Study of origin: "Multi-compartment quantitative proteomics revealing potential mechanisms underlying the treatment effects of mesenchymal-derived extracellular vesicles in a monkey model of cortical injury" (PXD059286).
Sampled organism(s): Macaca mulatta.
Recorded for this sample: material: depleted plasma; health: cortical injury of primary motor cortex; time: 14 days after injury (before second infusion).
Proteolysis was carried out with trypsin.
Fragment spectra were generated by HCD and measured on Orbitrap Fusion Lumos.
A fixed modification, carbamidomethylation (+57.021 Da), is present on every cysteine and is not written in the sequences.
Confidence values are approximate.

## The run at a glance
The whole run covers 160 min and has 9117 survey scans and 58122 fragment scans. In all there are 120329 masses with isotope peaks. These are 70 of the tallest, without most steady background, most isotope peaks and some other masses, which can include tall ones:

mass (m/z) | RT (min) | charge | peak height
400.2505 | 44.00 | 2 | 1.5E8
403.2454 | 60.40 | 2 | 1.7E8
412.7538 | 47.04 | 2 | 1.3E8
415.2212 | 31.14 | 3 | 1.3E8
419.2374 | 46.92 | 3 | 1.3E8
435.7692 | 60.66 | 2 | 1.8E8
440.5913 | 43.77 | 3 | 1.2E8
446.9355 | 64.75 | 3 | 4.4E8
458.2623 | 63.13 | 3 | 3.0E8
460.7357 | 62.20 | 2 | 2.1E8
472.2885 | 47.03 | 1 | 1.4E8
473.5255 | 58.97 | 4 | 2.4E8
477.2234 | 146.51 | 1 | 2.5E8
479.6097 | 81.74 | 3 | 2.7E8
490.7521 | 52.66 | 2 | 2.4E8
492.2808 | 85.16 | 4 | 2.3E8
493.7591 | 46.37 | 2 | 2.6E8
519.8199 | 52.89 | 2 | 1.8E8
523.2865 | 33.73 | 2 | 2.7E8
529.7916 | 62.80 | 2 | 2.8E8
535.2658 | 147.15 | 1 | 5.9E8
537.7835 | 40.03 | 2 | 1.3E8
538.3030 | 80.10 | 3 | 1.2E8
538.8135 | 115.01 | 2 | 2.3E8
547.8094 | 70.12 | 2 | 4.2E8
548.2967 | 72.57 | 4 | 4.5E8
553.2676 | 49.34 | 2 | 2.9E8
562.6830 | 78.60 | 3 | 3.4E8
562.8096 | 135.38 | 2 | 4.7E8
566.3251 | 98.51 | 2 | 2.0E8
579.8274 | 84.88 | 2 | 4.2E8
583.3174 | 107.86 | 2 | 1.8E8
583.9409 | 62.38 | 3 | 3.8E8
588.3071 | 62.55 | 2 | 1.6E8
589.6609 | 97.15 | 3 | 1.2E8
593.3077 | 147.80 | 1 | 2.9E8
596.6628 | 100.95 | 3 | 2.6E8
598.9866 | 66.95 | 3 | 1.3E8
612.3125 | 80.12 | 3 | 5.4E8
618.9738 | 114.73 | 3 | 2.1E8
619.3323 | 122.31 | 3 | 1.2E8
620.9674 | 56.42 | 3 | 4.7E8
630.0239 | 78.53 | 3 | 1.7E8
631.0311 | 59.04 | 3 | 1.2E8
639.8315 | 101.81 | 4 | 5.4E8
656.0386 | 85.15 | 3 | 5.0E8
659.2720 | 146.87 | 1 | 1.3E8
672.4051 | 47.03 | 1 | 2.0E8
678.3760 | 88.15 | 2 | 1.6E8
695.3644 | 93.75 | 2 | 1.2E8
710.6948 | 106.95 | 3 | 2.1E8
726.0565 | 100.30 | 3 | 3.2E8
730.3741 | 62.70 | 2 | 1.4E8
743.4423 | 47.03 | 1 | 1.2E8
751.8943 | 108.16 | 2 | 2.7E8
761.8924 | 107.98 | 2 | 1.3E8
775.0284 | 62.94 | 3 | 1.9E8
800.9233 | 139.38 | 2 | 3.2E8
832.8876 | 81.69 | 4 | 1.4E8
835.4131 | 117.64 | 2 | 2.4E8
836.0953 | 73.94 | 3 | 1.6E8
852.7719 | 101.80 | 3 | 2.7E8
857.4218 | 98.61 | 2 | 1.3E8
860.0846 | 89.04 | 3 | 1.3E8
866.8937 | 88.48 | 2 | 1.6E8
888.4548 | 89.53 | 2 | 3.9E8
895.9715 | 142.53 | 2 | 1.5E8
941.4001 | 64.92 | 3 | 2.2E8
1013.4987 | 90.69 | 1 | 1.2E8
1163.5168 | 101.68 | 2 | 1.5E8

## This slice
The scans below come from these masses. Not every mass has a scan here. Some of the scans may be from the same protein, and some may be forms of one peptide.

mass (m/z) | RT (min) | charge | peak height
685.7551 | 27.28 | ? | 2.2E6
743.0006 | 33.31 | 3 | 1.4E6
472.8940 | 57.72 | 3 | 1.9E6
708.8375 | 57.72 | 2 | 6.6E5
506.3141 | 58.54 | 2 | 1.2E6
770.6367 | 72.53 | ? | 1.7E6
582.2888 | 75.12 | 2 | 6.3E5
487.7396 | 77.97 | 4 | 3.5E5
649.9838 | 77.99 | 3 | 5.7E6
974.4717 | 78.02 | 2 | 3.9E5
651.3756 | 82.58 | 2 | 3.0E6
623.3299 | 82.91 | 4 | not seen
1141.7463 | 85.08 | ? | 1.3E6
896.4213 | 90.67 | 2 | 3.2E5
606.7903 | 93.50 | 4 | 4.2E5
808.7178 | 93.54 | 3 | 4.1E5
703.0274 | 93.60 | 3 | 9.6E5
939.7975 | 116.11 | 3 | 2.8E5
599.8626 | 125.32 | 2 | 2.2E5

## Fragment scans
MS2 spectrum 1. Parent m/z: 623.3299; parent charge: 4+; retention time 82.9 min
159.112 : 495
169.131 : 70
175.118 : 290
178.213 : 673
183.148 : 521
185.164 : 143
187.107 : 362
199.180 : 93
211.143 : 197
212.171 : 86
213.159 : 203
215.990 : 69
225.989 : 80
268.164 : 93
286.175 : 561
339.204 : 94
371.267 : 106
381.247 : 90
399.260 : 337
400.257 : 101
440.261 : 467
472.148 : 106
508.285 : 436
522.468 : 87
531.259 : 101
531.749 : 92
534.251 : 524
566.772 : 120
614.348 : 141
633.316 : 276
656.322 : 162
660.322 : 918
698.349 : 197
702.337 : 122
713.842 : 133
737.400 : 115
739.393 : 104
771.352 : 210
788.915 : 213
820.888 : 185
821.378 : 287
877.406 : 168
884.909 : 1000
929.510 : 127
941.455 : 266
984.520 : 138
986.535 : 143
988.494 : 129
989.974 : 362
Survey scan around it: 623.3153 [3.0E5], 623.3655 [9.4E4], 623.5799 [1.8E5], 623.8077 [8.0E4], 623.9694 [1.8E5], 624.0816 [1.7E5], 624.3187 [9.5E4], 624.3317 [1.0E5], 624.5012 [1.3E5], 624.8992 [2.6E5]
Annotation:
y1 175.118
y11^2 656.322
y12^2 713.842
y13^2 771.352
y14^2 820.888
y16^2 884.909
y17^2 941.455
y18^2 989.974
y18^3 660.322
b2 187.107
b3 286.175
b4 399.260
b3-H2O 268.164
b4-H2O 381.247
a2 159.112
a4 371.267
internal IP-CO 183.148
internal VL-CO 185.164
internal IP 211.143
internal VL 213.159
internal PLGA 339.204
Top hit: SVVLIPLGAVDDGEHSQNEKINR, 0.99
Protein: Carnosine dipeptidase 1 (CNDP1, A0A1D5RC16)

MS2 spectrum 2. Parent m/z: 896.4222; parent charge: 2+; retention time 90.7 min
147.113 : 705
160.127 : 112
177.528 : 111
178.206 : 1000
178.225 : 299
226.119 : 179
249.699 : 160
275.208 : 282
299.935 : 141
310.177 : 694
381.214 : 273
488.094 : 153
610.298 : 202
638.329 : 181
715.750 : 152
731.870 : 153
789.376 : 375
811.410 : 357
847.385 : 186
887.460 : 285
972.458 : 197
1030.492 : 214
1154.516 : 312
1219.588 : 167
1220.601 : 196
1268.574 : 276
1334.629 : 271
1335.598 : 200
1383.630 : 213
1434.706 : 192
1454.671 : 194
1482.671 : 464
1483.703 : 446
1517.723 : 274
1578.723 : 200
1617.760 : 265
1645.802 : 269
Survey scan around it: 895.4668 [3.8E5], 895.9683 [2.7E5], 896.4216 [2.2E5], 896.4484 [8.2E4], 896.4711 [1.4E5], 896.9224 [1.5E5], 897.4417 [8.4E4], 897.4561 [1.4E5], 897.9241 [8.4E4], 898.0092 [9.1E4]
Annotation:
y1 147.113
y2 310.177
y3 381.214
y5 638.329
y9 1219.588
y9^2 610.298
y10 1334.629
y13^2 789.376
b10 1154.516
b13 1482.671
a13 1454.671
y9 13C 1220.601
Top hit: VDGSVDFYRDWAAYK, 0.99
Protein: Ficolin 2 (LOC100427524, A0A5F8AQE9)

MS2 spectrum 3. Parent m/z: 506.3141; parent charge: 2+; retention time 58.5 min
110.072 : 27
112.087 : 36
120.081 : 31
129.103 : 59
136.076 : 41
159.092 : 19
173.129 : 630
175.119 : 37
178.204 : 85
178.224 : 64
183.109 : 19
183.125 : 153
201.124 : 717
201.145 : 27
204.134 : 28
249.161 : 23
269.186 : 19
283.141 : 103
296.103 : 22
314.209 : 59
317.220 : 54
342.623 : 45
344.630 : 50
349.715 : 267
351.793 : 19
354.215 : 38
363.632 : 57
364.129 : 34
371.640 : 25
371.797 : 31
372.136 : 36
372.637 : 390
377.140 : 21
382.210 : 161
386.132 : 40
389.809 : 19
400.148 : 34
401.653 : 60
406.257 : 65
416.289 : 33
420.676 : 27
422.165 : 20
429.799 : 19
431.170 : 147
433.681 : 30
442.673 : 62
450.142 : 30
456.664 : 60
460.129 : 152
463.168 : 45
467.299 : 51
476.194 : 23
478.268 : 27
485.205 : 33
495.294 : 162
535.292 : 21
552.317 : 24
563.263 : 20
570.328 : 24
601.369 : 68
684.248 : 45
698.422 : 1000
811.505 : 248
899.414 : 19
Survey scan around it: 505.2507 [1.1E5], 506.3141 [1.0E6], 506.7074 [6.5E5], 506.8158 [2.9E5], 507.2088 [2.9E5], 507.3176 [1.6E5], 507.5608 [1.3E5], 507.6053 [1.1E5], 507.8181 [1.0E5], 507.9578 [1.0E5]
Annotation:
y2 204.134
y3 317.220
y4 416.289
y6 601.369
y7 698.422
y7^2 349.715
y8 811.505
y8^2 406.257
b2 201.124
b3 314.209
y1-H2O 129.103
a2 173.129
internal PGQ 283.141
internal PGQV 382.210
internal PGQVI 495.294
internal PGQVIG 552.317
Top hit: TVIPGQVIGK, 0.99
Protein: Carnosine dipeptidase 1 (CNDP1, A0A1D5RC16)

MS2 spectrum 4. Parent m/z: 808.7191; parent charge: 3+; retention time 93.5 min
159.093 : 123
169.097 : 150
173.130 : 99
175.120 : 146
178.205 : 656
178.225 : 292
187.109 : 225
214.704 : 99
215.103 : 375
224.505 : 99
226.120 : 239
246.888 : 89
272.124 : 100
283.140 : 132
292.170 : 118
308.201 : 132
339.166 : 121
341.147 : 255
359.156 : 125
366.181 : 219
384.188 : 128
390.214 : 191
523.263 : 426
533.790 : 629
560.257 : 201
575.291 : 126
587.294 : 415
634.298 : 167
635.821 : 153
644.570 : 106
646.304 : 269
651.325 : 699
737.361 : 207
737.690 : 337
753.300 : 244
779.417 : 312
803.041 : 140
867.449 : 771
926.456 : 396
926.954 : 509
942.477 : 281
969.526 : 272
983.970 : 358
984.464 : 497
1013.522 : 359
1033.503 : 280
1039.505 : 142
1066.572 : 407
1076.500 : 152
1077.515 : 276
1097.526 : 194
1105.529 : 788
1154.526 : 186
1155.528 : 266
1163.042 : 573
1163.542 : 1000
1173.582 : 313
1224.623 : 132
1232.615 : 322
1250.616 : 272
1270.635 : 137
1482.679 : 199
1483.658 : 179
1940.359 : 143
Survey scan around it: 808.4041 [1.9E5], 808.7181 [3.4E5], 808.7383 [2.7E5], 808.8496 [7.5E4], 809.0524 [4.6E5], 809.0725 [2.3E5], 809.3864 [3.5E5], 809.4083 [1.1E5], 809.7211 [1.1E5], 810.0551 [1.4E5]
Compared with scan 2, this peptide measures about 632.31 Da heavier. Shared peaks include that scan's b10 and b13. Moved by the same mass, divided by the ion's charge: that scan's y1 to 779.417 (y7 here), y2 to 942.477 (y8 here), y3 to 1013.522 (y9 here), y5 to 1270.635 (y11 here), y9^2 to 926.456 (y15^2 here).
Annotation:
y1 175.120
y5 523.263
y6 651.325
y7 779.417
y7^2 390.214
y8 942.477
y9 1013.522
y11 1270.635
y11^2 635.821
y15^2 926.456
y16^2 983.970
y17^2 1033.503
y19^2 1105.529
y20^2 1163.042
b2 215.103
b3 272.124
b4 359.156
b9 1039.505
b10 1154.526
b13 1482.679
y6-NH3 634.298
b4-H2O 341.147
a2 187.109
p-NH3^3 803.041
imm. W 159.093
y15^2 13C 926.954
y16^2 13C 984.464
b10 13C 1155.528
y20^2 13C 1163.542
Top hit: VDGSVDFYRDWAAYKQGFGSR, 0.99
Protein: Ficolin 2 (LOC100427524, A0A5F8AQE9)
Another precursor seems to contribute: DHLHGPPLPQGTPPLLPM[Oxidation]SCSR (3+), giving b3 366.181, b5 560.257, y6 753.300, b8 867.449, y10 1173.582

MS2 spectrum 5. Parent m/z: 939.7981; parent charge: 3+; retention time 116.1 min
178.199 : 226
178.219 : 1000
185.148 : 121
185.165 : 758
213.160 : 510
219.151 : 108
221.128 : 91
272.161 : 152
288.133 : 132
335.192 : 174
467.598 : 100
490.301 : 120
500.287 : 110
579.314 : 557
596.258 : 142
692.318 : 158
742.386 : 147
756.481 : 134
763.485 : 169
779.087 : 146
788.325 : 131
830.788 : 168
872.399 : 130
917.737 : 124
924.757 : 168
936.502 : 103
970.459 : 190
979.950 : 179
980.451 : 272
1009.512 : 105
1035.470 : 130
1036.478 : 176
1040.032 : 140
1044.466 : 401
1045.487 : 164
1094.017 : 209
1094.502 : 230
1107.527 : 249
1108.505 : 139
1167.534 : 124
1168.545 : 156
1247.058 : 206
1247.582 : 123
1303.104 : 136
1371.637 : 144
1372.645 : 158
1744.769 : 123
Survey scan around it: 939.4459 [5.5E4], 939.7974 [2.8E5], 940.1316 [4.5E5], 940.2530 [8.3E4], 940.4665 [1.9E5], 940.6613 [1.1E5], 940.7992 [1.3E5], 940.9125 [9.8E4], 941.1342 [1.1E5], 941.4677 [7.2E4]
Annotation:
y3 335.192
y5 579.314
y6 742.386
y8 970.459
y9 1107.527
y11 1371.637
y15^2 872.399
y18^2 979.950
y19^2 1044.466
y20^2 1094.017
y21^2 1167.534
y24^2 1303.104
b2 213.160
b22^2 1168.545
y19-H2O^2 1035.470
a2 185.165
internal LGT 272.161
y18^2 13C 980.451
y11 13C 1372.645
Top hit: LVLGTFVEGSAGDSLTYHNNYPFSTK, 0.99
Protein: a variant or close relative of Ficolin 2 (LOC100427524, A0A5F8AQE9)

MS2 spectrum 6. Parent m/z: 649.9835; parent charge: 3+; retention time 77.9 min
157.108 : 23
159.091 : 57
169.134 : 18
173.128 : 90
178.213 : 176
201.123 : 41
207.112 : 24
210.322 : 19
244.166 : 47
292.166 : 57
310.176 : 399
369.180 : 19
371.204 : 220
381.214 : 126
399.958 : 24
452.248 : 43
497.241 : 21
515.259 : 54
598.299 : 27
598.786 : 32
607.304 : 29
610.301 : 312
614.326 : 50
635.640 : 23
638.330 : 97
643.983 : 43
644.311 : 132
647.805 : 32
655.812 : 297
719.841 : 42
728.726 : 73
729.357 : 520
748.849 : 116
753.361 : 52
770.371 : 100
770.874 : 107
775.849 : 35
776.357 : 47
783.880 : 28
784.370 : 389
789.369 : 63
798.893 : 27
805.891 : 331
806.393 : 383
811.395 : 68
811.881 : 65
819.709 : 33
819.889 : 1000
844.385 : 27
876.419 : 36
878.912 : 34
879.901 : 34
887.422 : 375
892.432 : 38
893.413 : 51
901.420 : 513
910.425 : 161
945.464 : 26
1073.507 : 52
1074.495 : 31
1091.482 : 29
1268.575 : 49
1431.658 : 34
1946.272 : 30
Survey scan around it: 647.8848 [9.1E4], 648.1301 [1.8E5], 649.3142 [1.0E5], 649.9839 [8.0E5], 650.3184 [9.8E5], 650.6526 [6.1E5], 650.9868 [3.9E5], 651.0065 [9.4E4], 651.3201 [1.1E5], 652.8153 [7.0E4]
Against scan 2, this peptide measures about 156.10 Da heavier. The peaks in common include that scan's y2, y3, y5, y9^2 and y13^2.
Annotation:
y2 310.176
y3 381.214
y4 452.248
y5 638.330
y6 753.361
y9^2 610.301
y13^2 789.369
b3 371.204
b5 515.259
b6 614.326
b7 729.357
b8 876.419
b10^2 598.299
b11^2 655.812
b12^2 748.849
b13^2 784.370
b14^2 819.889
b15^2 901.420
y2-H2O 292.166
y7-NH3 892.432
y15-H2O^2 887.422
b5-H2O 497.241
b13-NH3^2 775.849
p-H2O^3 643.983
p-NH3^3 644.311
imm. W 159.091
b13-NH3^2 13C 776.357
Top hit: RVDGSVDFYRDWAAYK, 0.99
Protein: Ficolin 2 (LOC100427524, A0A5F8AQE9)

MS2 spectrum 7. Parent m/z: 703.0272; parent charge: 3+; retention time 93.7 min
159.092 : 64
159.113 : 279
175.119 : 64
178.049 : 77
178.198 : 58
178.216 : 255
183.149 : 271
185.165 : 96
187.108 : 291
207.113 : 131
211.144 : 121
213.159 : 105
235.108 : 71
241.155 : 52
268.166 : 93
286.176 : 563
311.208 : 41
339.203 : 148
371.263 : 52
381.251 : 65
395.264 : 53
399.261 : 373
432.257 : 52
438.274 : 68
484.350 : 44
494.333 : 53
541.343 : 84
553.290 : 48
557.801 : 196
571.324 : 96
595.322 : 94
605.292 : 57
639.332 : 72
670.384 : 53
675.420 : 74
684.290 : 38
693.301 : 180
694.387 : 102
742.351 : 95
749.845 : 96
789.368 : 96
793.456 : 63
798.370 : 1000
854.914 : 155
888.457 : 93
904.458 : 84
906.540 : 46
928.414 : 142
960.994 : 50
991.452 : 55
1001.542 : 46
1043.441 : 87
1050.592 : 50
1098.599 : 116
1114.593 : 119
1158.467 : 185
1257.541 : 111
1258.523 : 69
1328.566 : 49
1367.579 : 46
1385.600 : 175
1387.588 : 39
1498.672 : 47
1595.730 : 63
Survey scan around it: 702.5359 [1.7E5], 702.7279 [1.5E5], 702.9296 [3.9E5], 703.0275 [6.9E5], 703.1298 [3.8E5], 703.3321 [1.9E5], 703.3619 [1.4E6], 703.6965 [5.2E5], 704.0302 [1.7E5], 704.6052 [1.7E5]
Relative to scan 1, this peptide measures about 383.23 Da lighter. Recurring here: that scan's b2, b3 and b4. Shifted by that mass, divided by the ion's charge: that scan's y16^2 to 693.301 (y13^2 here), y17^2 to 749.845 (y14^2 here), y18^2 to 798.370 (y15^2 here).
Annotation:
y5 605.292
y6 742.351
y8 928.414
y9 1043.441
y10 1158.467
y11 1257.541
y12 1328.566
y13 1385.600
y13^2 693.301
y14 1498.672
y14^2 749.845
y15 1595.730
y15^2 798.370
y16^2 854.914
y18^2 960.994
b2 187.108
b3 286.176
b4 399.261
y13-H2O 1367.579
y13-H2O^2 684.290
y15-H2O^2 789.368
b3-H2O 268.166
b4-H2O 381.251
b5-H2O 494.333
a2 159.113
a4 371.263
internal IP-CO 183.149
internal VL-CO 185.165
internal IP 211.144
internal VL 213.159
internal PLGA 339.203
internal PLGAV 438.274
Top hit: SVVLIPLGAVDDGEHSQNEK, 0.99
Protein: Carnosine dipeptidase 1 (CNDP1, A0A1D5RC16)

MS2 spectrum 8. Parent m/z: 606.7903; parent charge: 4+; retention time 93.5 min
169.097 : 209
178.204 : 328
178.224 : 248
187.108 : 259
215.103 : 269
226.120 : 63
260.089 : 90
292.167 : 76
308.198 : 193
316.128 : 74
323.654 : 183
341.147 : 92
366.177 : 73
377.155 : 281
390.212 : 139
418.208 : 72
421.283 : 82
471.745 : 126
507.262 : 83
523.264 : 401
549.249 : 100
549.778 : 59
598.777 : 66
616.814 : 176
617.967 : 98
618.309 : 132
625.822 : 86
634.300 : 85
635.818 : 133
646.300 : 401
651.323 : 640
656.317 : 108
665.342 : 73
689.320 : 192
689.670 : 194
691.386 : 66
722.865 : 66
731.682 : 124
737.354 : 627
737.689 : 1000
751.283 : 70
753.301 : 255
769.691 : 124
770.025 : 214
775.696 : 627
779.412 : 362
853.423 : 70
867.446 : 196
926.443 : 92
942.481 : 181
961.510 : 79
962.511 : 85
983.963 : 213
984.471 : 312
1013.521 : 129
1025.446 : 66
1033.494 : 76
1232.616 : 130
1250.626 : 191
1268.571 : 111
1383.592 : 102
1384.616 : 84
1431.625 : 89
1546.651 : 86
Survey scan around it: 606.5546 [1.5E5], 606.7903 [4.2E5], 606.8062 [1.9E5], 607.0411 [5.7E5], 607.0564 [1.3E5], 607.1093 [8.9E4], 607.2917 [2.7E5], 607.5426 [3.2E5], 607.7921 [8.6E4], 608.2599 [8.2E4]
Same neutral mass as scan 4, in a different charge state and at about the same time. The peaks in common include scan 4's y7, y7^2, y8, y9, y11^2, y15^2, y16^2 and y17^2.
Annotation:
y5 523.264
y6 651.323
y7 779.412
y7^2 390.212
y8 942.481
y8^2 471.745
y9 1013.521
y9^2 507.262
y11^2 635.818
y15^2 926.443
y15^3 617.967
y16^2 983.963
y16^3 656.317
y17^2 1033.494
y19^3 737.354
y20^3 775.696
b2 215.103
y6-NH3 634.300
b4-H2O 341.147
a2 187.108
internal DGS 260.089
internal YK 292.167
y19^3 13C 737.689
y16^2 13C 984.471
Top hit: VDGSVDFYRDWAAYKQGFGSR, 0.99
Protein: Ficolin 2 (LOC100427524, A0A5F8AQE9)
Another precursor seems to contribute: DHLHGPPLPQGTPPLLPM[Oxidation]SCSR (4+), giving b3 366.177, y6 753.301, b8 867.446, b12 1250.626

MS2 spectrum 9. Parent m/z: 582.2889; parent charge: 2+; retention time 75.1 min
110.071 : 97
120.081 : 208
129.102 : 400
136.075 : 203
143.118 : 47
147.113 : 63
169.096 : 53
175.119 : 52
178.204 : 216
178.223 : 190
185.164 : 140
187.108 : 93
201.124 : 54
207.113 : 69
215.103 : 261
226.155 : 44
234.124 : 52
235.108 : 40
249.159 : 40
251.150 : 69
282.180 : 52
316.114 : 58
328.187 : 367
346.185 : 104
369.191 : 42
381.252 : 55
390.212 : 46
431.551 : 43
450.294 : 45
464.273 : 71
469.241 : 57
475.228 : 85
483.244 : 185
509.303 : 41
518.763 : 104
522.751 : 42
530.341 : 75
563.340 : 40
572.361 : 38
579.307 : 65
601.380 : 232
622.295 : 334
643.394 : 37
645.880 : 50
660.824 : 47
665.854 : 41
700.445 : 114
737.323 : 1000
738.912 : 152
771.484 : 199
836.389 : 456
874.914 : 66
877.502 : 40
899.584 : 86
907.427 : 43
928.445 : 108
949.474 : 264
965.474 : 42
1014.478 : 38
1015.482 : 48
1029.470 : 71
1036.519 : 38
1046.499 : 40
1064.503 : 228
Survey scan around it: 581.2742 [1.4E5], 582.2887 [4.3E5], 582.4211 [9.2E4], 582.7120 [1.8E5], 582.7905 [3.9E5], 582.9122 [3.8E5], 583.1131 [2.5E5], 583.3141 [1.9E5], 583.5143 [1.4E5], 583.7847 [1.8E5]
Annotation:
y1 175.119
y3 346.185
y4 475.228
y5 622.295
y6 737.323
y7 836.389
y8 949.474
y9 1064.503
b2 215.103
b3 328.187
y9-H2O 1046.499
a2 187.108
imm. F 120.081
Top hit: VDLVDFEGNR, 0.99
Protein: a variant or close relative of Ficolin 2 (LOC100427524, A0A5F8AQE9)

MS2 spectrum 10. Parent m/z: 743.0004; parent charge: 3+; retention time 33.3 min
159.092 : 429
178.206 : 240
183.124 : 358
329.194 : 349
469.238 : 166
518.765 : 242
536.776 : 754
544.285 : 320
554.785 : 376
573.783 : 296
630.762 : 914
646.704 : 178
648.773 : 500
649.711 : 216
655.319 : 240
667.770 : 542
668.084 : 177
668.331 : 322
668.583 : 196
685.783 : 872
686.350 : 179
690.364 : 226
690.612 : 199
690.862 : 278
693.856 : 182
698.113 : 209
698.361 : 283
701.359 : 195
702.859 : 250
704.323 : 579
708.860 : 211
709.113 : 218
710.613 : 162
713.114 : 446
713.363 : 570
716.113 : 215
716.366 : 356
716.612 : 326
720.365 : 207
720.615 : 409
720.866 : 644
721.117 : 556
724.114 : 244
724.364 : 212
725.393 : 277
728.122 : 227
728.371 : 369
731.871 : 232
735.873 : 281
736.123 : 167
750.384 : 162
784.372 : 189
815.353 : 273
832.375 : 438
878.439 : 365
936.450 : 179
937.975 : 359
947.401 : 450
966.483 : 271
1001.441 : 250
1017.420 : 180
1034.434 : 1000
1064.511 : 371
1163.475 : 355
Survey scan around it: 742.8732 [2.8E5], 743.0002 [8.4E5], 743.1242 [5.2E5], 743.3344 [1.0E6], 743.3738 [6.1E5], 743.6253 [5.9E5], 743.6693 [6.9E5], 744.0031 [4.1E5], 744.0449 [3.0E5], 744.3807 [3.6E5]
Annotation:
y3 329.194
y5 544.285
y6 704.323
y7 832.375
y8 947.401
y9 1034.434
y10 1163.475
y18^2 1001.441
b10 878.439
b11 1064.511
y7-NH3 815.353
imm. W 159.092
Top hit: AGPPAP[Oxidation]KGDAWESDQCNTGPR, 0.15; AGPP[Oxidation]APKGDAWESDQCNTGPR, 0.15
The site of the modification is ambiguous.
Protein: Ficolin 2 (LOC100427524, A0A5F8AQE9), if the peptide is right

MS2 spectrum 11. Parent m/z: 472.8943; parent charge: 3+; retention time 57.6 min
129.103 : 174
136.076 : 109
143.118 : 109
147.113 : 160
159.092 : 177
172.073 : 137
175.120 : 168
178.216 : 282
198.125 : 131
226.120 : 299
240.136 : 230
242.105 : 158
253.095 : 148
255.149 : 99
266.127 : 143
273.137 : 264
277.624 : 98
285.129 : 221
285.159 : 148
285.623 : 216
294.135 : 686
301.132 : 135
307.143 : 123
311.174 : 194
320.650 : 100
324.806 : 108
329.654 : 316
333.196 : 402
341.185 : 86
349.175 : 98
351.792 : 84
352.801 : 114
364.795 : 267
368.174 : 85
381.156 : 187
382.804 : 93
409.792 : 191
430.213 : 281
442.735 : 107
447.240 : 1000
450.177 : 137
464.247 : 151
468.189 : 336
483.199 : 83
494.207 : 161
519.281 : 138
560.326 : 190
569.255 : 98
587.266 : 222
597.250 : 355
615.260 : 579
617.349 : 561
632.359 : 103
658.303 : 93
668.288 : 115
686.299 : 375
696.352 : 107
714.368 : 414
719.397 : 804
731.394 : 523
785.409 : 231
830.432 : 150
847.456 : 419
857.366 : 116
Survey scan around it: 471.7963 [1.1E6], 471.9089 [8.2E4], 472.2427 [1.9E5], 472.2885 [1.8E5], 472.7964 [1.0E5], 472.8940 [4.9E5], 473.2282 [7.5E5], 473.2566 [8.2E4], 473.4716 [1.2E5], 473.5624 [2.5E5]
Annotation:
y1 147.113
y2 333.196
y3 447.240
y4 560.326
y5 617.349
y6 731.394
b3 266.127
b4 381.156
b5 468.189
b6 615.260
b7 686.299
b9 857.366
y1-H2O 129.103
y3-NH3 430.213
y6-NH3 714.368
y7-NH3 785.409
b5-H2O 450.177
b6-H2O 597.250
b7-H2O 668.288
a6 587.266
a7 658.303
internal NG 172.073
internal HD 253.095
internal NW-CO 273.137
internal NGI 285.159
internal NW 301.132
imm. W 159.092
Top hit: GAHDSFANGINWK, 0.99
Protein: Ficolin 2 (LOC100427524, A0A5F8AQE9)

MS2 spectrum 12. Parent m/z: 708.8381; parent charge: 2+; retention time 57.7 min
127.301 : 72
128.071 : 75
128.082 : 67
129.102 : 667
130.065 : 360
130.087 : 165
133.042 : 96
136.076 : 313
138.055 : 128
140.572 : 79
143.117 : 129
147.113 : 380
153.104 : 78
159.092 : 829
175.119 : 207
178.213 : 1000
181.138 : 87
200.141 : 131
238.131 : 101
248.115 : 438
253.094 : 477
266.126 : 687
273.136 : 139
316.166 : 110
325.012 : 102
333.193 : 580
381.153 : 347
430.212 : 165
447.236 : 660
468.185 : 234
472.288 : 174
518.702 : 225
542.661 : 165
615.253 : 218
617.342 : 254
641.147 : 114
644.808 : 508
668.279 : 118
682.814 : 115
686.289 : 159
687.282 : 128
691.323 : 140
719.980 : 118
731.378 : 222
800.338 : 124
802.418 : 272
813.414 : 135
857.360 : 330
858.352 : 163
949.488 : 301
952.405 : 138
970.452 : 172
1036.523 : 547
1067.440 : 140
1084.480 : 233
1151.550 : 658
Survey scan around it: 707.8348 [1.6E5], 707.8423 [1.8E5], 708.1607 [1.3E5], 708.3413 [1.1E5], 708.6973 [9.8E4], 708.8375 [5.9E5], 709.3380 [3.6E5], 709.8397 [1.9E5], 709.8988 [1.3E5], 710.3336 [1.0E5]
The same neutral mass as scan 11, at another charge and at about the same time. Shared peaks include scan 11's b6, b7, b9, y1, y2, y3, y5 and y6.
Annotation:
y1 147.113
y2 333.193
y3 447.236
y5 617.342
y6 731.378
y7 802.418
y8 949.488
y9 1036.523
y10 1151.550
y11^2 644.808
b3 266.126
b4 381.153
b5 468.185
b6 615.253
b7 686.289
b8 800.338
b9 857.360
b10 970.452
b11 1084.480
y1-H2O 129.102
y1-NH3 130.087
y2-NH3 316.166
y3-NH3 430.212
b3-H2O 248.115
b7-H2O 668.279
a3 238.131
internal HD 253.094
imm. W 159.092
Top hit: GAHDSFANGINWK, 0.99
Protein: Ficolin 2 (LOC100427524, A0A5F8AQE9)

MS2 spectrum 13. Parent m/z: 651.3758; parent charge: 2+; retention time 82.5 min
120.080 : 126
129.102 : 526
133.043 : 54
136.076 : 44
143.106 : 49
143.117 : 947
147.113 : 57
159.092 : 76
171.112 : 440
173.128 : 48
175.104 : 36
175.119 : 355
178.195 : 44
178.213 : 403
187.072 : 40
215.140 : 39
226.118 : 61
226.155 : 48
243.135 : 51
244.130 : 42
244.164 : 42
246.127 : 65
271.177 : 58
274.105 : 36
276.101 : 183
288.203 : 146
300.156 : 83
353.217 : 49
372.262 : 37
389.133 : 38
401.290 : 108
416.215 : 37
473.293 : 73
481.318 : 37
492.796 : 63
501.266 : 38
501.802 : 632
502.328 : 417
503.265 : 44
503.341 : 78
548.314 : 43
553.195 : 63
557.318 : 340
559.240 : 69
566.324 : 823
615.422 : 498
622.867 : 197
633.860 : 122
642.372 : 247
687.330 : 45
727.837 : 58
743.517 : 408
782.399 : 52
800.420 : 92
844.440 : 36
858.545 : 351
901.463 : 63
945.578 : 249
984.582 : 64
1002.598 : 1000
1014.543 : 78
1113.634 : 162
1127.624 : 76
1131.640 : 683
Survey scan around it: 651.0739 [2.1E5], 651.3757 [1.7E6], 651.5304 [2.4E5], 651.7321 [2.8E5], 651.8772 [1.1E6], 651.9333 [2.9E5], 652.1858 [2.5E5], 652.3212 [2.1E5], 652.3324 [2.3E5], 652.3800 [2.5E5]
Annotation:
y1 175.119
y2 288.203
y3 401.290
y4 502.328
y5 615.422
y6 743.517
y6^2 372.262
y7 858.545
y8 945.578
y8^2 473.293
y9 1002.598
y9^2 501.802
y10 1131.640
y10^2 566.324
y11^2 622.867
b2 171.112
b3 300.156
b6 559.240
b7 687.330
b8 800.420
b9 901.463
b10 1014.543
b11 1127.624
y2-NH3 271.177
y9-H2O 984.582
y9-H2O^2 492.796
y10-H2O 1113.634
y10-H2O^2 557.318
b8-H2O 782.399
a2 143.117
p-H2O^2 642.372
internal EG 187.072
internal LT 215.140
internal LE 243.135
internal DK 244.130
internal EGS 274.105
internal EGSD 389.133
Top hit: GLEGSDKLTILR, 0.99
Protein: Ficolin 2 (LOC100427524, A0A5F8AQE9)

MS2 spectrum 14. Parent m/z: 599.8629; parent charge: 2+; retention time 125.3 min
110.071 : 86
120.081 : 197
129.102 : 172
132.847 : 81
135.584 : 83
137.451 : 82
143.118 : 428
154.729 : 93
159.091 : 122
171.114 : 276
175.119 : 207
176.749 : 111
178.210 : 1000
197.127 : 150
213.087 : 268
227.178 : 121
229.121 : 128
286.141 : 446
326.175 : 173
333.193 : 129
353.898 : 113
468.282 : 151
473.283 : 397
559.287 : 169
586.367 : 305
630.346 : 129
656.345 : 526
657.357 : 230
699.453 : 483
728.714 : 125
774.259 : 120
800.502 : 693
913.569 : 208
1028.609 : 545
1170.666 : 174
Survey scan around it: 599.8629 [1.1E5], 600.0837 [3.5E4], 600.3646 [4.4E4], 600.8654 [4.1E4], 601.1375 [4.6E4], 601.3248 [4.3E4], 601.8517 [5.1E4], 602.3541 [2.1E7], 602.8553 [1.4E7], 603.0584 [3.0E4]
Annotation:
y1 175.119
y4 473.283
y5 586.367
y6 699.453
y7 800.502
y9 1028.609
b2 171.114
b3 286.141
a2 143.118
internal LL 227.178
Top hit: AVDLTLLANLR, 0.99
Protein: Tyrosine-protein kinase receptor Tie-1 (TIE1, G7MGE5)

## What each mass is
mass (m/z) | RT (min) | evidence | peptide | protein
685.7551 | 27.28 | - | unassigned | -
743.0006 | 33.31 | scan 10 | AGPPAP[Oxidation]KGDAWESDQCNTGPR (only a guess) | Ficolin 2 (A0A5F8AQE9), if the peptide is right
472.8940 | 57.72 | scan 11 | GAHDSFANGINWK | Ficolin 2 (A0A5F8AQE9)
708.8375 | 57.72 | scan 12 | GAHDSFANGINWK | Ficolin 2 (A0A5F8AQE9)
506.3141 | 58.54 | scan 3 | TVIPGQVIGK | CNDP1
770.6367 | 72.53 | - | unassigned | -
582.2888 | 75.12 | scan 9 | VDLVDFEGNR | a variant or close relative of Ficolin 2 (A0A5F8AQE9)
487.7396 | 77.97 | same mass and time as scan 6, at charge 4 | RVDGSVDFYRDWAAYK | Ficolin 2 (A0A5F8AQE9)
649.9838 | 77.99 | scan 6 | RVDGSVDFYRDWAAYK | Ficolin 2 (A0A5F8AQE9)
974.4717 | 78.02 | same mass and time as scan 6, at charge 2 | RVDGSVDFYRDWAAYK | Ficolin 2 (A0A5F8AQE9)
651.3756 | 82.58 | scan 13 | GLEGSDKLTILR | Ficolin 2 (A0A5F8AQE9)
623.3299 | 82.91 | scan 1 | SVVLIPLGAVDDGEHSQNEKINR | CNDP1
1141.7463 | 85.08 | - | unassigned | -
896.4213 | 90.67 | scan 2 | VDGSVDFYRDWAAYK | Ficolin 2 (A0A5F8AQE9)
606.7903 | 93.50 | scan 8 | VDGSVDFYRDWAAYKQGFGSR | Ficolin 2 (A0A5F8AQE9)
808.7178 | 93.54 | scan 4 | VDGSVDFYRDWAAYKQGFGSR | Ficolin 2 (A0A5F8AQE9)
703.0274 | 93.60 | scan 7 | SVVLIPLGAVDDGEHSQNEK | CNDP1
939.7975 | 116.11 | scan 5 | LVLGTFVEGSAGDSLTYHNNYPFSTK | a variant or close relative of Ficolin 2 (A0A5F8AQE9)
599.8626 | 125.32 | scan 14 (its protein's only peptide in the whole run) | AVDLTLLANLR | TIE1 (rests on one peptide)

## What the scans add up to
- Scans 1, 3 and 7: 3 peptides of Carnosine dipeptidase 1 (CNDP1, A0A1D5RC16). These scans cover residues 368-377 and 469-491 of its 512 residues.
- Scans 2, 4, 5, 6, 8, 9, 11, 12 and 13: 7 peptides of Ficolin 2 (LOC100427524, A0A5F8AQE9) or of its close relatives. Scan 10 may belong here too.